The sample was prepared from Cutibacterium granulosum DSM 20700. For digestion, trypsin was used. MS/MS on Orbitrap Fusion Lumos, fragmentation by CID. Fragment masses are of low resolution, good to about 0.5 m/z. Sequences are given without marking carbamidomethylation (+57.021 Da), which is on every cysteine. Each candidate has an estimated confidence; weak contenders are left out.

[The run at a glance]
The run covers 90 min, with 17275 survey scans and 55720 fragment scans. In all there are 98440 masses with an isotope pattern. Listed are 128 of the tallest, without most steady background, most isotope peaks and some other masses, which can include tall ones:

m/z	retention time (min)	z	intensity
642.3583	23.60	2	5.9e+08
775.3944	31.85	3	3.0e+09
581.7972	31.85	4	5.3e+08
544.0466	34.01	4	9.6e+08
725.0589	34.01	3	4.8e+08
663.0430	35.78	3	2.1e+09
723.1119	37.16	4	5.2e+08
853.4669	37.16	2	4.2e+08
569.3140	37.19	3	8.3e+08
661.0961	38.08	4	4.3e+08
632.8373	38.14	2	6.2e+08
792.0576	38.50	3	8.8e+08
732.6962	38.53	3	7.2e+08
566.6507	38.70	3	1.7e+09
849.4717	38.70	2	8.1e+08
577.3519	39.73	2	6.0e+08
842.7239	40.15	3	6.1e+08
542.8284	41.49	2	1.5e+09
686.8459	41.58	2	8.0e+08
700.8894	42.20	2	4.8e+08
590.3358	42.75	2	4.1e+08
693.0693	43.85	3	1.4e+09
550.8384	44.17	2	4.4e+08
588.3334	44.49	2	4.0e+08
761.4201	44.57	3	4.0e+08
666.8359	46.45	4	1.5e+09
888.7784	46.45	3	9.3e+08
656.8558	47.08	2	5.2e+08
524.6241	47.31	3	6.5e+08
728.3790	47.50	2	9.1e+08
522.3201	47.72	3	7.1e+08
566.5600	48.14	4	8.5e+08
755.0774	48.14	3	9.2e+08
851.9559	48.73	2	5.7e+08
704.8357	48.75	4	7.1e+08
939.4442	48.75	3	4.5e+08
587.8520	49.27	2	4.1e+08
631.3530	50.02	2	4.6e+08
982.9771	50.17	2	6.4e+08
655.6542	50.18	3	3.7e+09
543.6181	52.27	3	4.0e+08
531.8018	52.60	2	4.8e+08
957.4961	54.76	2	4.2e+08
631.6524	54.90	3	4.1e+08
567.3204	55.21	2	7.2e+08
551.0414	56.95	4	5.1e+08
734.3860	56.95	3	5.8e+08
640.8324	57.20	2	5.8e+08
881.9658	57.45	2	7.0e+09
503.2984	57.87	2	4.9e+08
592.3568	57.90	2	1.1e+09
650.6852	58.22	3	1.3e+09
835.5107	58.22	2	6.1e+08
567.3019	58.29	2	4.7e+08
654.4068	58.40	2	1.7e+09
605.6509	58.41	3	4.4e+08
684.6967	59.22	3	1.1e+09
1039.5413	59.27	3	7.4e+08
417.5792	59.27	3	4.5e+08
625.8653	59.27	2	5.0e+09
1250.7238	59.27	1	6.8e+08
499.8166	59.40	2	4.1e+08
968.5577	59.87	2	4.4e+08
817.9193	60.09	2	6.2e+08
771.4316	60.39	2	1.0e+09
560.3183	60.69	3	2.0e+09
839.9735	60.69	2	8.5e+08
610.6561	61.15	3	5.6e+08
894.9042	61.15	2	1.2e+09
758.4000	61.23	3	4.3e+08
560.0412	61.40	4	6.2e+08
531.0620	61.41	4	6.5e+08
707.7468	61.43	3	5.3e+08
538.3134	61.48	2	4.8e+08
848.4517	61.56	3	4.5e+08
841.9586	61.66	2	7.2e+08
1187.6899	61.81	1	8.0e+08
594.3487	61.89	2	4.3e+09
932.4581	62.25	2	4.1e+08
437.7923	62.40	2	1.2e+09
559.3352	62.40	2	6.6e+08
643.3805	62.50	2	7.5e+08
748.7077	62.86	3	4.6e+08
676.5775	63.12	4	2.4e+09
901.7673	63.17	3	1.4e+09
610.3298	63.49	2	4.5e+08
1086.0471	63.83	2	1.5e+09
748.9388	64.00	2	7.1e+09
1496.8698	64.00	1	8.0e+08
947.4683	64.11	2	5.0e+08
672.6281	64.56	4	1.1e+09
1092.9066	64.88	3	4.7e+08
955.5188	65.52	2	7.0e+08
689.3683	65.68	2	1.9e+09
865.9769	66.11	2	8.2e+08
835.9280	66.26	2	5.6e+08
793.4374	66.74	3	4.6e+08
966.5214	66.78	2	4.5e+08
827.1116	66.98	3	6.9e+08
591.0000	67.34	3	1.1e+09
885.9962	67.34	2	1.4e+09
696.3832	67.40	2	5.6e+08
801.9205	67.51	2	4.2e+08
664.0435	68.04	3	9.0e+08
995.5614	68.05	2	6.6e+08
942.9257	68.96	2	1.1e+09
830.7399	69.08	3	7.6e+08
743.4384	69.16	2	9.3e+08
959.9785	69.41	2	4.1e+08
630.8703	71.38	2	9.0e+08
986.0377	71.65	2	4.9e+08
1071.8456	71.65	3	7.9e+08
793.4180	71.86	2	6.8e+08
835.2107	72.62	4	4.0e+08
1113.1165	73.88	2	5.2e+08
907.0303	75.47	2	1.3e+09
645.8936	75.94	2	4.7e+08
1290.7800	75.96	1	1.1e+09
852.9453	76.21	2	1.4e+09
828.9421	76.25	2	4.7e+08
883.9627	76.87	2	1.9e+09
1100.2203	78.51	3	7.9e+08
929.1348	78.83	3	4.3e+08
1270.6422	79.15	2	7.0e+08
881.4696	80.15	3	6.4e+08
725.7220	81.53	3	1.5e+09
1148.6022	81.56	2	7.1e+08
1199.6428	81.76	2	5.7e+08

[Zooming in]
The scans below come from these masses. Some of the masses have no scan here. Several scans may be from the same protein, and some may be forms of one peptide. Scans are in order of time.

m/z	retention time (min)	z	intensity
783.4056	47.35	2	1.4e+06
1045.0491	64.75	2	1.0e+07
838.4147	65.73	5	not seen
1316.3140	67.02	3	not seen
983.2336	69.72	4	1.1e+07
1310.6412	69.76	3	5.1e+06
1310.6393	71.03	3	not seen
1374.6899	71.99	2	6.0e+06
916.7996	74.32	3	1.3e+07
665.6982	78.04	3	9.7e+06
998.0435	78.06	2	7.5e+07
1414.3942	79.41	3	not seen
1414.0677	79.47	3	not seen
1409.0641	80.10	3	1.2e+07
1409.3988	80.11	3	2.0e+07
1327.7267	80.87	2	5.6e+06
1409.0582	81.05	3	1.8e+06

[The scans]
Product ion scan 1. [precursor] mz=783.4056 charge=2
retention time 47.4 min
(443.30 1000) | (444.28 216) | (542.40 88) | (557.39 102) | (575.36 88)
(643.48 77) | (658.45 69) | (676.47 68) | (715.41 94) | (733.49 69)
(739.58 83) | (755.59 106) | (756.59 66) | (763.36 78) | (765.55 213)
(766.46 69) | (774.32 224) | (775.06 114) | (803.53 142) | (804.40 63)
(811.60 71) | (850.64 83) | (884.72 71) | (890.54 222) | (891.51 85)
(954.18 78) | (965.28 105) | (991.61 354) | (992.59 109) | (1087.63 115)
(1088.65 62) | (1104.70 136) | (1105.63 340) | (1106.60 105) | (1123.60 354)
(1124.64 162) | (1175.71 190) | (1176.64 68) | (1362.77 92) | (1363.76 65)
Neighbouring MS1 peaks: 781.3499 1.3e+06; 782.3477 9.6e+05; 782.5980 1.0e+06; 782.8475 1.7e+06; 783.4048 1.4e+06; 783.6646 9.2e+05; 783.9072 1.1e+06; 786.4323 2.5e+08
Peptide matches: {"SFGVALTSCTVPAAGK": "99%"}
From: Dihydroxyacetone kinase (L860_00830, A0A9X5LW17)
Peak identities:
443.30 → y5
542.40 → y6
557.39 → b6-H2O
575.36 → b6
643.48 → y7
658.45 → b7-H2O
676.47 → b7
763.36 → b8
774.32 → precursor-H2O++
803.53 → y8
804.40 → y8 isotope
890.54 → y9
891.51 → y9 isotope
991.61 → y10
992.59 → y10 isotope
1087.63 → y11-NH3
1088.65 → y11-NH3 isotope
1104.70 → y11
1105.63 → b11-H2O
1106.60 → b11-H2O isotope
1123.60 → b11
1124.64 → b11 isotope
1175.71 → y12
1176.64 → y12 isotope
1362.77 → b14
1363.76 → b14 isotope

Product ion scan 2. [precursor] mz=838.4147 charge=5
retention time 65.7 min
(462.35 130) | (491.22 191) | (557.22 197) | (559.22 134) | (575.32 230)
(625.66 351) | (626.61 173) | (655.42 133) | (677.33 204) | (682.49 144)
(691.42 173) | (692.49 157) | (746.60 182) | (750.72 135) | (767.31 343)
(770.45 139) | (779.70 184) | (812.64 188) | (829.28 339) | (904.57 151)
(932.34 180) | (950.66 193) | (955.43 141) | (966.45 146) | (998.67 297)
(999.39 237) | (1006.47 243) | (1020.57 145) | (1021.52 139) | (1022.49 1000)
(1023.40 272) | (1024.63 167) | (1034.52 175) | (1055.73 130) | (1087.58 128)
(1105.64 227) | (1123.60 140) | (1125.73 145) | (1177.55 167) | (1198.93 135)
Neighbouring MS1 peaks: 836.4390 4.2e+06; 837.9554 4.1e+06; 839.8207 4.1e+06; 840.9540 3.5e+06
Peptide matches: {"SFGVALTSCTVPAAGKPTFDLAEDEMELGIGIHGEPGREK at M+1": "20%", "SFGVALTSCTVPAAGKPTFDLAEDEMELGIGIHGEPGR[Deamidated]EK": "10%"}
From: Dihydroxyacetone kinase (L860_00830, A0A9X5LW17), if the peptide is right
Peak identities, taking the likeliest candidate:
462.35 → b5 or b9++
557.22 → b6-H2O
575.32 → b6
625.66 → y12++
746.60 → y14++
966.45 → y27+++
998.67 → y18++
1006.47 → b10-H2O
1022.49 → y9
1023.40 → y9 isotope
1087.58 → b22-H2O++
1123.60 → b11

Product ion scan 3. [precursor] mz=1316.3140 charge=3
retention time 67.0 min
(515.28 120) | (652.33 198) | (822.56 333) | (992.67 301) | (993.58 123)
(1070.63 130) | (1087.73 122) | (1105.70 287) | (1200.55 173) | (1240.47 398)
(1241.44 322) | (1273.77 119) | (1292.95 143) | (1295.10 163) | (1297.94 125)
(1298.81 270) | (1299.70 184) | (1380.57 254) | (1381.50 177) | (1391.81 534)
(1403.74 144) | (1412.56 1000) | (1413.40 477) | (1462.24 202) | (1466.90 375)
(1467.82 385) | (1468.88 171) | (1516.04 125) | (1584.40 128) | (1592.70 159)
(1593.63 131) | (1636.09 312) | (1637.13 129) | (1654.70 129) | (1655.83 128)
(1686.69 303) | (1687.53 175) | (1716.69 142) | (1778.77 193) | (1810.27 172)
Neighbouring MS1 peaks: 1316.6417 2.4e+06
Peptide matches: {"SFGVALTSCTVPAAGKPTFDLAEDEM[Oxidation]ELGIGIHGEPGR at M+1": "90%"}
From: Dihydroxyacetone kinase (L860_00830, A0A9X5LW17)
Peak identities:
515.28 → y5
652.33 → y6
822.56 → y8
992.67 → y10
993.58 → y10 isotope
1087.73 → b22-H2O++ or y11-H2O
1105.70 → y11
1200.55 → y22++
1273.77 → b13-H2O
1292.95 → y24++
1391.81 → a15
1412.56 → y27++
1592.70 → y30++
1636.09 → y31++
1686.69 → y32++
1716.69 → b33++
1778.77 → y34++

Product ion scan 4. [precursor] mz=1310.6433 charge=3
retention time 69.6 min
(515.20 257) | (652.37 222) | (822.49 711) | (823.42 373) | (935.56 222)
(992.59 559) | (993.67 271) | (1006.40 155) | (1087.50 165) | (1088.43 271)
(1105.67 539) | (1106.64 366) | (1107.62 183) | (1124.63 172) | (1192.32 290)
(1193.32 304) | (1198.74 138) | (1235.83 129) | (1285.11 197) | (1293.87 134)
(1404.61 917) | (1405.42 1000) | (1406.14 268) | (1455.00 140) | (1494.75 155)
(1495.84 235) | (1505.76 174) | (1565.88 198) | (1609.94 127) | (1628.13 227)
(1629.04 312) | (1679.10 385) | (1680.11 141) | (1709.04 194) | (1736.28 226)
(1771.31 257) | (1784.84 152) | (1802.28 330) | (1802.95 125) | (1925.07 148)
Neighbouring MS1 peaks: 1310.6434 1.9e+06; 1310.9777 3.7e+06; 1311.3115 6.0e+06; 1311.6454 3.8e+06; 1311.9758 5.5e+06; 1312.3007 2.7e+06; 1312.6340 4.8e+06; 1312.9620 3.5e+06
Peptide matches: {"SFGVALTSCTVPAAGKPTFDLAEDEMELGIGIHGEPGR": "90%"}
From: Dihydroxyacetone kinase (L860_00830, A0A9X5LW17)
Peak identities:
515.20 → y5
652.37 → y6
822.49 → y8
823.42 → y8 isotope
935.56 → y9
992.59 → y10
993.67 → y10 isotope
1087.50 → b22-H2O++ or y11-H2O
1105.67 → y11
1106.64 → y11 isotope
1192.32 → y22++
1285.11 → y24++
1404.61 → y27++
1494.75 → y14
1609.94 → y15
1628.13 → y31++

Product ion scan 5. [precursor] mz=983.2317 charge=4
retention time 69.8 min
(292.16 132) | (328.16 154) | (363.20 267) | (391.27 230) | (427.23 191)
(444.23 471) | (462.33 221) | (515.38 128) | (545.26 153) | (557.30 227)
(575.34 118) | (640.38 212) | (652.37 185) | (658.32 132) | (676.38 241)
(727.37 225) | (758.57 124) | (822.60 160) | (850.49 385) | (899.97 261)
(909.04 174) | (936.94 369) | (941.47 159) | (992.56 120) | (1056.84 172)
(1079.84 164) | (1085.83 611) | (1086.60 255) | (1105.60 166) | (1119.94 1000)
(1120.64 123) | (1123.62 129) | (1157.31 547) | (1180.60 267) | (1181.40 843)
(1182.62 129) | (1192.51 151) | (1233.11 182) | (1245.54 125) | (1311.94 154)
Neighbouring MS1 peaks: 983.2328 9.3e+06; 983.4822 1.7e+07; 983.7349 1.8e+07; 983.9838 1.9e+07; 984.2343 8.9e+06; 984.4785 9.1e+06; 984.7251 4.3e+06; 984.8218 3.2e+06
The same neutral mass as scan 4, at another charge and at about the same time. The peaks in common include scan 4's y5, y6, y8 and y10.
Peptide matches: {"SFGVALTSCTVPAAGKPTFDLAEDEMELGIGIHGEPGR": "90%"}
From: Dihydroxyacetone kinase (L860_00830, A0A9X5LW17)
Peak identities:
292.16 → b3
391.27 → b4
444.23 → b5-H2O
462.33 → b5
515.38 → y5
557.30 → b6-H2O
575.34 → b6
652.37 → y6
658.32 → b7-H2O
676.38 → b7
822.60 → y8
936.94 → y27+++
992.56 → y10
1056.84 → y30+++
1085.83 → y31+++
1105.60 → y11 or b11-H2O
1123.62 → b11
1157.31 → y33+++
1180.60 → y34+++

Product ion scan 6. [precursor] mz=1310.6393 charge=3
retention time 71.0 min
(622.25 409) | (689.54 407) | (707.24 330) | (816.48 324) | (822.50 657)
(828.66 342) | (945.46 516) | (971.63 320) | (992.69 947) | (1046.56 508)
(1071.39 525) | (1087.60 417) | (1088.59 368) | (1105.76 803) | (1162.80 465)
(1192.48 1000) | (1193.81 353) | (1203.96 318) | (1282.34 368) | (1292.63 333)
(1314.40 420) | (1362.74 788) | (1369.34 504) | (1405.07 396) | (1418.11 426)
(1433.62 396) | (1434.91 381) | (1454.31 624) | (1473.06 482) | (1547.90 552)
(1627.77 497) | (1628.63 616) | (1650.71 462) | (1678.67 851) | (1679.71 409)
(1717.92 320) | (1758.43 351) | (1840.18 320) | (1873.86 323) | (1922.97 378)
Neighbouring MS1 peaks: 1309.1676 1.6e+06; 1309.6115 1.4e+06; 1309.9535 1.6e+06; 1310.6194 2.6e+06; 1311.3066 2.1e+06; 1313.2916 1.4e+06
The same precursor as scan 4. The peaks in common include that scan's y8, y10, y11, y22++ and y31++.
Peptide matches: {"SFGVALTSCTVPAAGKPTFDLAEDEMELGIGIHGEPGR": "60%"}
From: Dihydroxyacetone kinase (L860_00830, A0A9X5LW17), if the peptide is right
Peak identities:
822.50 → y8
992.69 → y10
1105.76 → y11
1192.48 → y22++
1362.74 → b14
1547.90 → b16
1627.77 → y31++
1678.67 → y32++
1922.97 → y18

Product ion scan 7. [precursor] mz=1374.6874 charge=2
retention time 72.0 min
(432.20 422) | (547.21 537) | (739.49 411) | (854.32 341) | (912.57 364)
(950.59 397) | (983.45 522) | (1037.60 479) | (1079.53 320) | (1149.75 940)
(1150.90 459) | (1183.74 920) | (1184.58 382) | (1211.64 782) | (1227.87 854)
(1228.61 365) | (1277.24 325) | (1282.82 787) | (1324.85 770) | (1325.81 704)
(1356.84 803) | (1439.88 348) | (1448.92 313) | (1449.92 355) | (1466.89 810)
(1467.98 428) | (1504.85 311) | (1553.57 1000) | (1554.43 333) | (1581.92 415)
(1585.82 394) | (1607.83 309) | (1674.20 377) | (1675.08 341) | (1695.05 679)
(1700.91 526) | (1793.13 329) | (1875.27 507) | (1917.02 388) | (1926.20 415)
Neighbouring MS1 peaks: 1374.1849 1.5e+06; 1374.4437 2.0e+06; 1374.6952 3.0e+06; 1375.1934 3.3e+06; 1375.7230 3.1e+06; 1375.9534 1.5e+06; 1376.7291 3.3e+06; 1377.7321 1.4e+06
Peptide matches: {"ILGAAAEQGQDLDALVSLAEHVN[Deamidated]EAGR": "85%"}
From: Dihydroxyacetone kinase (L860_00830, A0A9X5LW17)
Peak identities:
432.20 → y4
547.21 → y5
912.57 → y8
983.45 → y9
1037.60 → b11-NH3
1149.75 → b12-H2O
1150.90 → b12-H2O isotope
1183.74 → y11
1184.58 → y11 isotope
1282.82 → y12 or b13
1466.89 → y14
1467.98 → y14 isotope
1581.92 → y15
1695.05 → y16

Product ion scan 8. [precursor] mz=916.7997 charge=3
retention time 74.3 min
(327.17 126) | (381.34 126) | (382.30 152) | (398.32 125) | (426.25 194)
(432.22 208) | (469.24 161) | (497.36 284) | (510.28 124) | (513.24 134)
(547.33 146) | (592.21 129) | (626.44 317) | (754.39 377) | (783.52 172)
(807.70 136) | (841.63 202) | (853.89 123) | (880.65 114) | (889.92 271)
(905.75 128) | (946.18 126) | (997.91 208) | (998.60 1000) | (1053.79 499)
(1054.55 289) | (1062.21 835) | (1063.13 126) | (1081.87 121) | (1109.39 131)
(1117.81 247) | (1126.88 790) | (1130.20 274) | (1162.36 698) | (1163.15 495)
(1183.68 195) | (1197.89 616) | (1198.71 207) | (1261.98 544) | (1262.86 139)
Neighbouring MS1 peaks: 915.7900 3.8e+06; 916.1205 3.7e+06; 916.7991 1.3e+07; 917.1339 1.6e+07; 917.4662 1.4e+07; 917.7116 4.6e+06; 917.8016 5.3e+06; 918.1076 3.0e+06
Same neutral mass as scan 7, at another charge, but 2 min later. The peaks in common include scan 7's y4, y5 and y11.
Peptide matches: {"ILGAAAEQGQDLDALVSLAEHVN[Deamidated]EAGR": "85%"}
From: Dihydroxyacetone kinase (L860_00830, A0A9X5LW17)
Peak identities:
398.32 → a5
426.25 → b5
432.22 → y4
497.36 → b6
547.33 → y5
626.44 → b7
754.39 → b8
841.63 → y25+++
905.75 → y17++
997.91 → y19++
1062.21 → y20++
1117.81 → y21-H2O++
1126.88 → y21++
1162.36 → y22++
1183.68 → y11
1197.89 → y23++
1261.98 → y25++

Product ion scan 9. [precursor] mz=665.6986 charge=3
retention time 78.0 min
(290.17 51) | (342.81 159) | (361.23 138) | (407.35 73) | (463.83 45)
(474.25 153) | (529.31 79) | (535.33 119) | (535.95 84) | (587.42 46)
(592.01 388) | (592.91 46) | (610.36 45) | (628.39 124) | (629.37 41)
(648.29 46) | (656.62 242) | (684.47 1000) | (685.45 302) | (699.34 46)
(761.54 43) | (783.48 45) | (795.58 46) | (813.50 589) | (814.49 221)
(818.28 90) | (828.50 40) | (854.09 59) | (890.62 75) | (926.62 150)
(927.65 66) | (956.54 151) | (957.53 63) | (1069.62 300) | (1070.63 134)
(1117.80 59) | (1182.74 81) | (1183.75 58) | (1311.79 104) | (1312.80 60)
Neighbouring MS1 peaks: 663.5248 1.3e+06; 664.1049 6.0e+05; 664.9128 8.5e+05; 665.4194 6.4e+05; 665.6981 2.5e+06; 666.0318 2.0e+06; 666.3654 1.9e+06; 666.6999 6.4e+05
Peptide matches: {"LGSAAEVAEQLIEPILADR": "99%"}
From: Dihydroxyacetone kinase (L860_00830, A0A9X5LW17)
Peak identities:
290.17 → y2
342.81 → y6++
361.23 → y3
407.35 → y7++
463.83 → y8++
474.25 → y4
529.31 → b6
535.33 → b11++
587.42 → y5
592.01 → b12++
610.36 → b7-H2O
628.39 → b7
629.37 → b7 isotope
656.62 → b13++
684.47 → y6
685.45 → y6 isotope
699.34 → b8
761.54 → b15++
795.58 → y7-H2O
813.50 → y7
814.49 → y7 isotope
818.28 → b16++
828.50 → b9
926.62 → y8
927.65 → y8 isotope
956.54 → b10
957.53 → b10 isotope
1069.62 → b11
1070.63 → b11 isotope
1182.74 → b12
1183.75 → b12 isotope
1311.79 → b13
1312.80 → b13 isotope

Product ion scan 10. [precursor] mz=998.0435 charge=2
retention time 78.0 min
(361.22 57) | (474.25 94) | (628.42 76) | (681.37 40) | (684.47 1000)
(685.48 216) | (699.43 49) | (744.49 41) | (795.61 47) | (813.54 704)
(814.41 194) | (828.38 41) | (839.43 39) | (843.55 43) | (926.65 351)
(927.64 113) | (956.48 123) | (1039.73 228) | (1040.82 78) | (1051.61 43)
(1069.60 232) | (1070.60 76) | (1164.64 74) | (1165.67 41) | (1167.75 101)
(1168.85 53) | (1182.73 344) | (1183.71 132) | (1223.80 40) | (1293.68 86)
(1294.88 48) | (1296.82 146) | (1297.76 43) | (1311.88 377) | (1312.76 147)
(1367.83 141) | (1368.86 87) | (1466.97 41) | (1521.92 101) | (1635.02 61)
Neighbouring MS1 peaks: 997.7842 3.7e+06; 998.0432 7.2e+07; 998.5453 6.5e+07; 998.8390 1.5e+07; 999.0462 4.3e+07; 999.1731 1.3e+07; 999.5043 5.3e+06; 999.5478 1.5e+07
The same neutral mass as scan 9, in a different charge state and at about the same time. Recurring here: scan 9's b11, b12, b13, y3, y4, y6, y7 and y8.
Peptide matches: {"LGSAAEVAEQLIEPILADR": "99%"}
From: Dihydroxyacetone kinase (L860_00830, A0A9X5LW17)
Peak identities:
361.22 → y3
474.25 → y4
628.42 → b7
681.37 → b8-H2O
684.47 → y6
685.48 → y6 isotope
699.43 → b8
795.61 → y7-H2O
813.54 → y7
814.41 → y7 isotope
828.38 → b9
926.65 → y8
927.64 → y8 isotope
956.48 → b10
1039.73 → y9
1040.82 → y9 isotope
1051.61 → b11-H2O
1069.60 → b11
1070.60 → b11 isotope
1164.64 → b12-H2O
1167.75 → y10
1168.85 → y10 isotope
1182.73 → b12
1183.71 → b12 isotope
1293.68 → b13-H2O
1296.82 → y11
1297.76 → y11 isotope
1311.88 → b13
1312.76 → b13 isotope
1367.83 → y12
1368.86 → y12 isotope
1466.97 → y13
1521.92 → b15
1635.02 → b16

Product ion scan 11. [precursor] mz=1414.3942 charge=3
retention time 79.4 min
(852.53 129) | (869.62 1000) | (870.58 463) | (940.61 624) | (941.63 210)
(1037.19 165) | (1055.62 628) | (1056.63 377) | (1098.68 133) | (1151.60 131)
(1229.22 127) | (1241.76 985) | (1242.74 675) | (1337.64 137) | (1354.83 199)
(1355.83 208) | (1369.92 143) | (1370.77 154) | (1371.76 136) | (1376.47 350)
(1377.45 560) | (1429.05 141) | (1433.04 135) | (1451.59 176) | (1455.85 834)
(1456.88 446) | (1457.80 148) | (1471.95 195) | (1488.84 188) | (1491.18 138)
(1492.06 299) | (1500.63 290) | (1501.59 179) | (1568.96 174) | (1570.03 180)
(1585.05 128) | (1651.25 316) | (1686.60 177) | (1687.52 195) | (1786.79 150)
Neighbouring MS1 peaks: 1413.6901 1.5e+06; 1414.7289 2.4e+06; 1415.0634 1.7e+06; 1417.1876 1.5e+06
Peptide matches: {"TVVGNHITSLEM[Oxidation]AGCSLTLLGASDDLITLWDAPVNTLGLR at M+1": "60%", "TVVGN[Deamidated]HITSLEM[Oxidation]AGCSLTLLGASDDLITLWDAPVNTLGLR": "25%"}
From: Dihydroxyacetone kinase (L860_00830, A0A9X5LW17)
Peak identities, taking the likeliest candidate:
852.53 → y8-NH3
869.62 → y8
870.58 → y8 isotope
940.61 → y9
941.63 → y9 isotope
1055.62 → y10
1056.63 → y10 isotope
1151.60 → b11
1241.76 → y11
1242.74 → y11 isotope
1354.83 → y12
1355.83 → y12 isotope
1455.85 → y13
1456.88 → y13 isotope
1471.95 → y28++
1500.63 → b29++
1568.96 → y14
1570.03 → y14 isotope
1651.25 → b31++
1686.60 → b32++
1786.79 → b17

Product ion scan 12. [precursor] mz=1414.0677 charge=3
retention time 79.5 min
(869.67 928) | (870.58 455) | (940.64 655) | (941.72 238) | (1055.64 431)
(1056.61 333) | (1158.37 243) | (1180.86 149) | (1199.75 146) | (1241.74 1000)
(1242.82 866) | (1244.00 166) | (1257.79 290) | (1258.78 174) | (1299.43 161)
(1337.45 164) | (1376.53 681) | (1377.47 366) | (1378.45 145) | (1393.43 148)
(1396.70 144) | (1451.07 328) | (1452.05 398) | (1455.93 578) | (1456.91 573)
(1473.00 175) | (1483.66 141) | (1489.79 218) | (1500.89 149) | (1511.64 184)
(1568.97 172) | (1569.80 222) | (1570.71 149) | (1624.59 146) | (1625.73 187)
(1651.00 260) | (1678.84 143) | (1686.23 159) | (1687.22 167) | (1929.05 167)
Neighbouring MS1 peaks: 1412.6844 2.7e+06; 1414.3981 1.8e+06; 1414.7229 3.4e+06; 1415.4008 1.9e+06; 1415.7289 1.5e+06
Peptide matches: {"TVVGNHITSLEM[Oxidation]AGCSLTLLGASDDLITLWDAPVNTLGLR": "60%"}
From: Dihydroxyacetone kinase (L860_00830, A0A9X5LW17), if the peptide is right
Peak identities:
869.67 → y8
870.58 → y8 isotope
940.64 → y9
941.72 → y9 isotope
1055.64 → y10
1056.61 → y10 isotope
1241.74 → y11
1242.82 → y11 isotope
1393.43 → b27++
1455.93 → y13
1456.91 → y13 isotope
1568.97 → y14
1569.80 → b15-NH3
1570.71 → b15-NH3 isotope
1651.00 → b31++
1686.23 → b32++

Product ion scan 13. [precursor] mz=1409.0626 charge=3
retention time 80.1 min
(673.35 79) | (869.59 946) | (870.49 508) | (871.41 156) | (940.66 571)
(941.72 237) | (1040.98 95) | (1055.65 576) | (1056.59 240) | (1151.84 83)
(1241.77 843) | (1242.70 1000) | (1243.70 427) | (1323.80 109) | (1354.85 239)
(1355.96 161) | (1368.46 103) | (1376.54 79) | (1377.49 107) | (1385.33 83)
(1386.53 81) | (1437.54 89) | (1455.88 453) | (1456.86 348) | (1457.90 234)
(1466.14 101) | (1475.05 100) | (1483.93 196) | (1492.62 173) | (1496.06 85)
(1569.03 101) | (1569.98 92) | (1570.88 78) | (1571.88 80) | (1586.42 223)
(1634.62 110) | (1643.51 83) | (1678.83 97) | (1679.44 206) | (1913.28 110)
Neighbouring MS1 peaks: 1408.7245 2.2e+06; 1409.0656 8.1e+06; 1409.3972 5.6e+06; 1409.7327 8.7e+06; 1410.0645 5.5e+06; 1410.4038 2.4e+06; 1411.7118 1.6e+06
Peptide matches: {"TVVGN[Deamidated]HITSLEMAGCSLTLLGASDDLITLWDAPVNTLGLR": "20%", "TVVGNHITSLEMAGCSLTLLGASDDLITLWDAPVNTLGLR at M+1": "20%"}
From: Dihydroxyacetone kinase (L860_00830, A0A9X5LW17), if the peptide is right
Peak identities, taking the likeliest candidate:
673.35 → y6
869.59 → y8
870.49 → y8 isotope
940.66 → y9
941.72 → y9 isotope
1055.65 → y10
1056.59 → y10 isotope
1241.77 → y11
1354.85 → y12
1355.96 → y12 isotope
1376.54 → b27-H2O++
1455.88 → y13
1456.86 → y13 isotope
1483.93 → b29-H2O++
1492.62 → b29++
1569.03 → y14
1569.98 → y14 isotope
1634.62 → b31-H2O++
1643.51 → b31++
1678.83 → b32++

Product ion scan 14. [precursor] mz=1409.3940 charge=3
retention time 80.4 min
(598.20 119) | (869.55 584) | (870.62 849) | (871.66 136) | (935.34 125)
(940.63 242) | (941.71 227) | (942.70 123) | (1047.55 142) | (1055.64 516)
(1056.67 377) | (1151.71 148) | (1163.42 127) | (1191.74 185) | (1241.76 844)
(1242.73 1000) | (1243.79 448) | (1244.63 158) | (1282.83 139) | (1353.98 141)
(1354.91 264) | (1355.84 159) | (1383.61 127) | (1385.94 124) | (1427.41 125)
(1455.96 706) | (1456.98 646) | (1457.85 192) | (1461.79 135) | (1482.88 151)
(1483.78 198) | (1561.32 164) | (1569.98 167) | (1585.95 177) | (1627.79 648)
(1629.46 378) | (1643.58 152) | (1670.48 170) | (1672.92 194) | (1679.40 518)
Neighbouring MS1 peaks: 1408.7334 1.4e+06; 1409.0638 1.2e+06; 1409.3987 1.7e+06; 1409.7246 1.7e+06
Peptide matches: {"TVVGNHITSLEMAGCSLTLLGASDDLITLWDAPVN[Deamidated]TLGLR at M+1": "50%", "TVVGN[Deamidated]HITSLEMAGCSLTLLGASDDLITLWDAPVNTLGLR at M+1": "25%", "TVVGN[Deamidated]HITSLEMAGCSLTLLGASDDLITLWDAPVN[Deamidated]TLGLR": "5%"}
From: Dihydroxyacetone kinase (L860_00830, A0A9X5LW17), if the peptide is right
Peak identities, taking the likeliest candidate:
870.62 → y8
871.66 → y8 isotope
1055.64 → y20-H2O++
1056.67 → y10
1151.71 → b11
1242.73 → y11
1243.79 → y11 isotope
1282.83 → b12
1355.84 → y12
1569.98 → y14

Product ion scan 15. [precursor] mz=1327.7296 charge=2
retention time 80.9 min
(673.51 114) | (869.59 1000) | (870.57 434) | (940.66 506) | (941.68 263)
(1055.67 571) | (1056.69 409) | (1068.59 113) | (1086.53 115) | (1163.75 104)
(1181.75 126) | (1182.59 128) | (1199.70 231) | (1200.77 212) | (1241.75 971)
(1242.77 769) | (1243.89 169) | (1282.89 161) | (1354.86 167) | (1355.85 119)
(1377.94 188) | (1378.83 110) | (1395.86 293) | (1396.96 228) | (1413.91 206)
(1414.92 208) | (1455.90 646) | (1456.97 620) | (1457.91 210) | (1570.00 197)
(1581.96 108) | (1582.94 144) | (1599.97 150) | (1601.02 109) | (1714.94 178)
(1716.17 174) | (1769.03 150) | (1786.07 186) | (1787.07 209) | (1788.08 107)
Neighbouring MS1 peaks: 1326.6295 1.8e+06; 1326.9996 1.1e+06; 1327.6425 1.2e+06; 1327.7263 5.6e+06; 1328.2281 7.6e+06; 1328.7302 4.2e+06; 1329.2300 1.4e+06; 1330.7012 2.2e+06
Peptide matches: {"SLTLLGASDDLITLWDAPVNTLGLR": "90%"}
From: Dihydroxyacetone kinase (L860_00830, A0A9X5LW17)
Peak identities:
673.51 → y6
869.59 → y8
870.57 → y8 isotope
940.66 → y9
941.68 → y9 isotope
1055.67 → y10
1056.69 → y10 isotope
1068.59 → b11-H2O
1086.53 → b11
1181.75 → b12-H2O
1199.70 → b12
1200.77 → b12 isotope
1241.75 → y11
1242.77 → y11 isotope
1354.86 → y12
1355.85 → y12 isotope
1395.86 → b14-H2O
1396.96 → b14-H2O isotope
1413.91 → b14
1414.92 → b14 isotope
1455.90 → y13
1456.97 → y13 isotope
1581.96 → b15-H2O
1599.97 → b15
1601.02 → b15 isotope
1714.94 → b16
1786.07 → b17
1787.07 → b17 isotope

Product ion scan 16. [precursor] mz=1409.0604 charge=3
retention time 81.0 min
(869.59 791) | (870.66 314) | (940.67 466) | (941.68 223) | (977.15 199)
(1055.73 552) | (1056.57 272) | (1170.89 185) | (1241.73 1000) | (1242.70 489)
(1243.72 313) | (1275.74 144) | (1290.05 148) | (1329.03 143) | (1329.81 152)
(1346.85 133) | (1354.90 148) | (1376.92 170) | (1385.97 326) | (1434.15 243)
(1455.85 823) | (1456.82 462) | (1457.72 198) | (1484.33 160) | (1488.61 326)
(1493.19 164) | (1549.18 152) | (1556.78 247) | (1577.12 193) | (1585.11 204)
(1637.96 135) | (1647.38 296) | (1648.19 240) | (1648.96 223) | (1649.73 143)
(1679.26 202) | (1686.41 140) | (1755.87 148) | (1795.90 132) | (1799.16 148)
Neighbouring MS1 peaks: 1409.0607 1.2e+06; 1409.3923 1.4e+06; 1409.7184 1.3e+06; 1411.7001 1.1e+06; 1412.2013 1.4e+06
Peptide matches: {"TVVGN[Deamidated]HITSLEMAGCSLTLLGASDDLITLWDAPVNTLGLR": "30%", "TVVGNHITSLEMAGCSLTLLGASDDLITLWDAPVNTLGLR at M+1": "10%"}
From: Dihydroxyacetone kinase (L860_00830, A0A9X5LW17), if the peptide is right
Peak identities, taking the likeliest candidate:
869.59 → y8
870.66 → y8 isotope
940.67 → y9
941.68 → y9 isotope
1055.73 → y10
1056.57 → y10 isotope
1241.73 → y11
1242.70 → y11 isotope
1329.03 → b26++
1354.90 → y12
1376.92 → b27-H2O++
1385.97 → b27++
1455.85 → y13
1456.82 → y13 isotope
1493.19 → b29++
1679.26 → b32++

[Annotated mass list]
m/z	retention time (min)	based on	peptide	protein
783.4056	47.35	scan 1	SFGVALTSCTVPAAGK	Dihydroxyacetone kinase (A0A9X5LW17)
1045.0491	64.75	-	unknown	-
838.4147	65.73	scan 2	SFGVALTSCTVPAAGKPTFDLAEDEMELGIGIHGEPGREK at M+1 (only a guess)	Dihydroxyacetone kinase (A0A9X5LW17), if the peptide is right
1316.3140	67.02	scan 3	SFGVALTSCTVPAAGKPTFDLAEDEM[Oxidation]ELGIGIHGEPGR at M+1	Dihydroxyacetone kinase (A0A9X5LW17)
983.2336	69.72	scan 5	SFGVALTSCTVPAAGKPTFDLAEDEMELGIGIHGEPGR	Dihydroxyacetone kinase (A0A9X5LW17)
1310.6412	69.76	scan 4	SFGVALTSCTVPAAGKPTFDLAEDEMELGIGIHGEPGR	Dihydroxyacetone kinase (A0A9X5LW17)
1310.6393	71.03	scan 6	SFGVALTSCTVPAAGKPTFDLAEDEMELGIGIHGEPGR (uncertain)	Dihydroxyacetone kinase (A0A9X5LW17), if the peptide is right
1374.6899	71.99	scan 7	ILGAAAEQGQDLDALVSLAEHVN[Deamidated]EAGR	Dihydroxyacetone kinase (A0A9X5LW17)
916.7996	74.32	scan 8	ILGAAAEQGQDLDALVSLAEHVN[Deamidated]EAGR	Dihydroxyacetone kinase (A0A9X5LW17)
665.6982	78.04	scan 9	LGSAAEVAEQLIEPILADR	Dihydroxyacetone kinase (A0A9X5LW17)
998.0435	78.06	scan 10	LGSAAEVAEQLIEPILADR	Dihydroxyacetone kinase (A0A9X5LW17)
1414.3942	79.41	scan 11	TVVGNHITSLEM[Oxidation]AGCSLTLLGASDDLITLWDAPVNTLGLR at M+1 (uncertain)	Dihydroxyacetone kinase (A0A9X5LW17)
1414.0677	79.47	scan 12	TVVGNHITSLEM[Oxidation]AGCSLTLLGASDDLITLWDAPVNTLGLR (uncertain)	Dihydroxyacetone kinase (A0A9X5LW17), if the peptide is right
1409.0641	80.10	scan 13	TVVGN[Deamidated]HITSLEMAGCSLTLLGASDDLITLWDAPVNTLGLR (only a guess)	Dihydroxyacetone kinase (A0A9X5LW17), if the peptide is right
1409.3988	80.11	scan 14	TVVGNHITSLEMAGCSLTLLGASDDLITLWDAPVN[Deamidated]TLGLR at M+1 (only a guess)	Dihydroxyacetone kinase (A0A9X5LW17), if the peptide is right
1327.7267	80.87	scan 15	SLTLLGASDDLITLWDAPVNTLGLR	Dihydroxyacetone kinase (A0A9X5LW17)
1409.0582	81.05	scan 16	TVVGN[Deamidated]HITSLEMAGCSLTLLGASDDLITLWDAPVNTLGLR (only a guess)	Dihydroxyacetone kinase (A0A9X5LW17), if the peptide is right

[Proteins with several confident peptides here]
- Scans 1, 3, 4, 5, 7, 8, 9, 10, 11 and 15: 6 peptides of Dihydroxyacetone kinase (L860_00830, A0A9X5LW17). These scans cover residues 161-225, 230-248 and 291-330 of its 333 residues. Scans 2, 6, 12, 13, 14 and 16 may belong here too.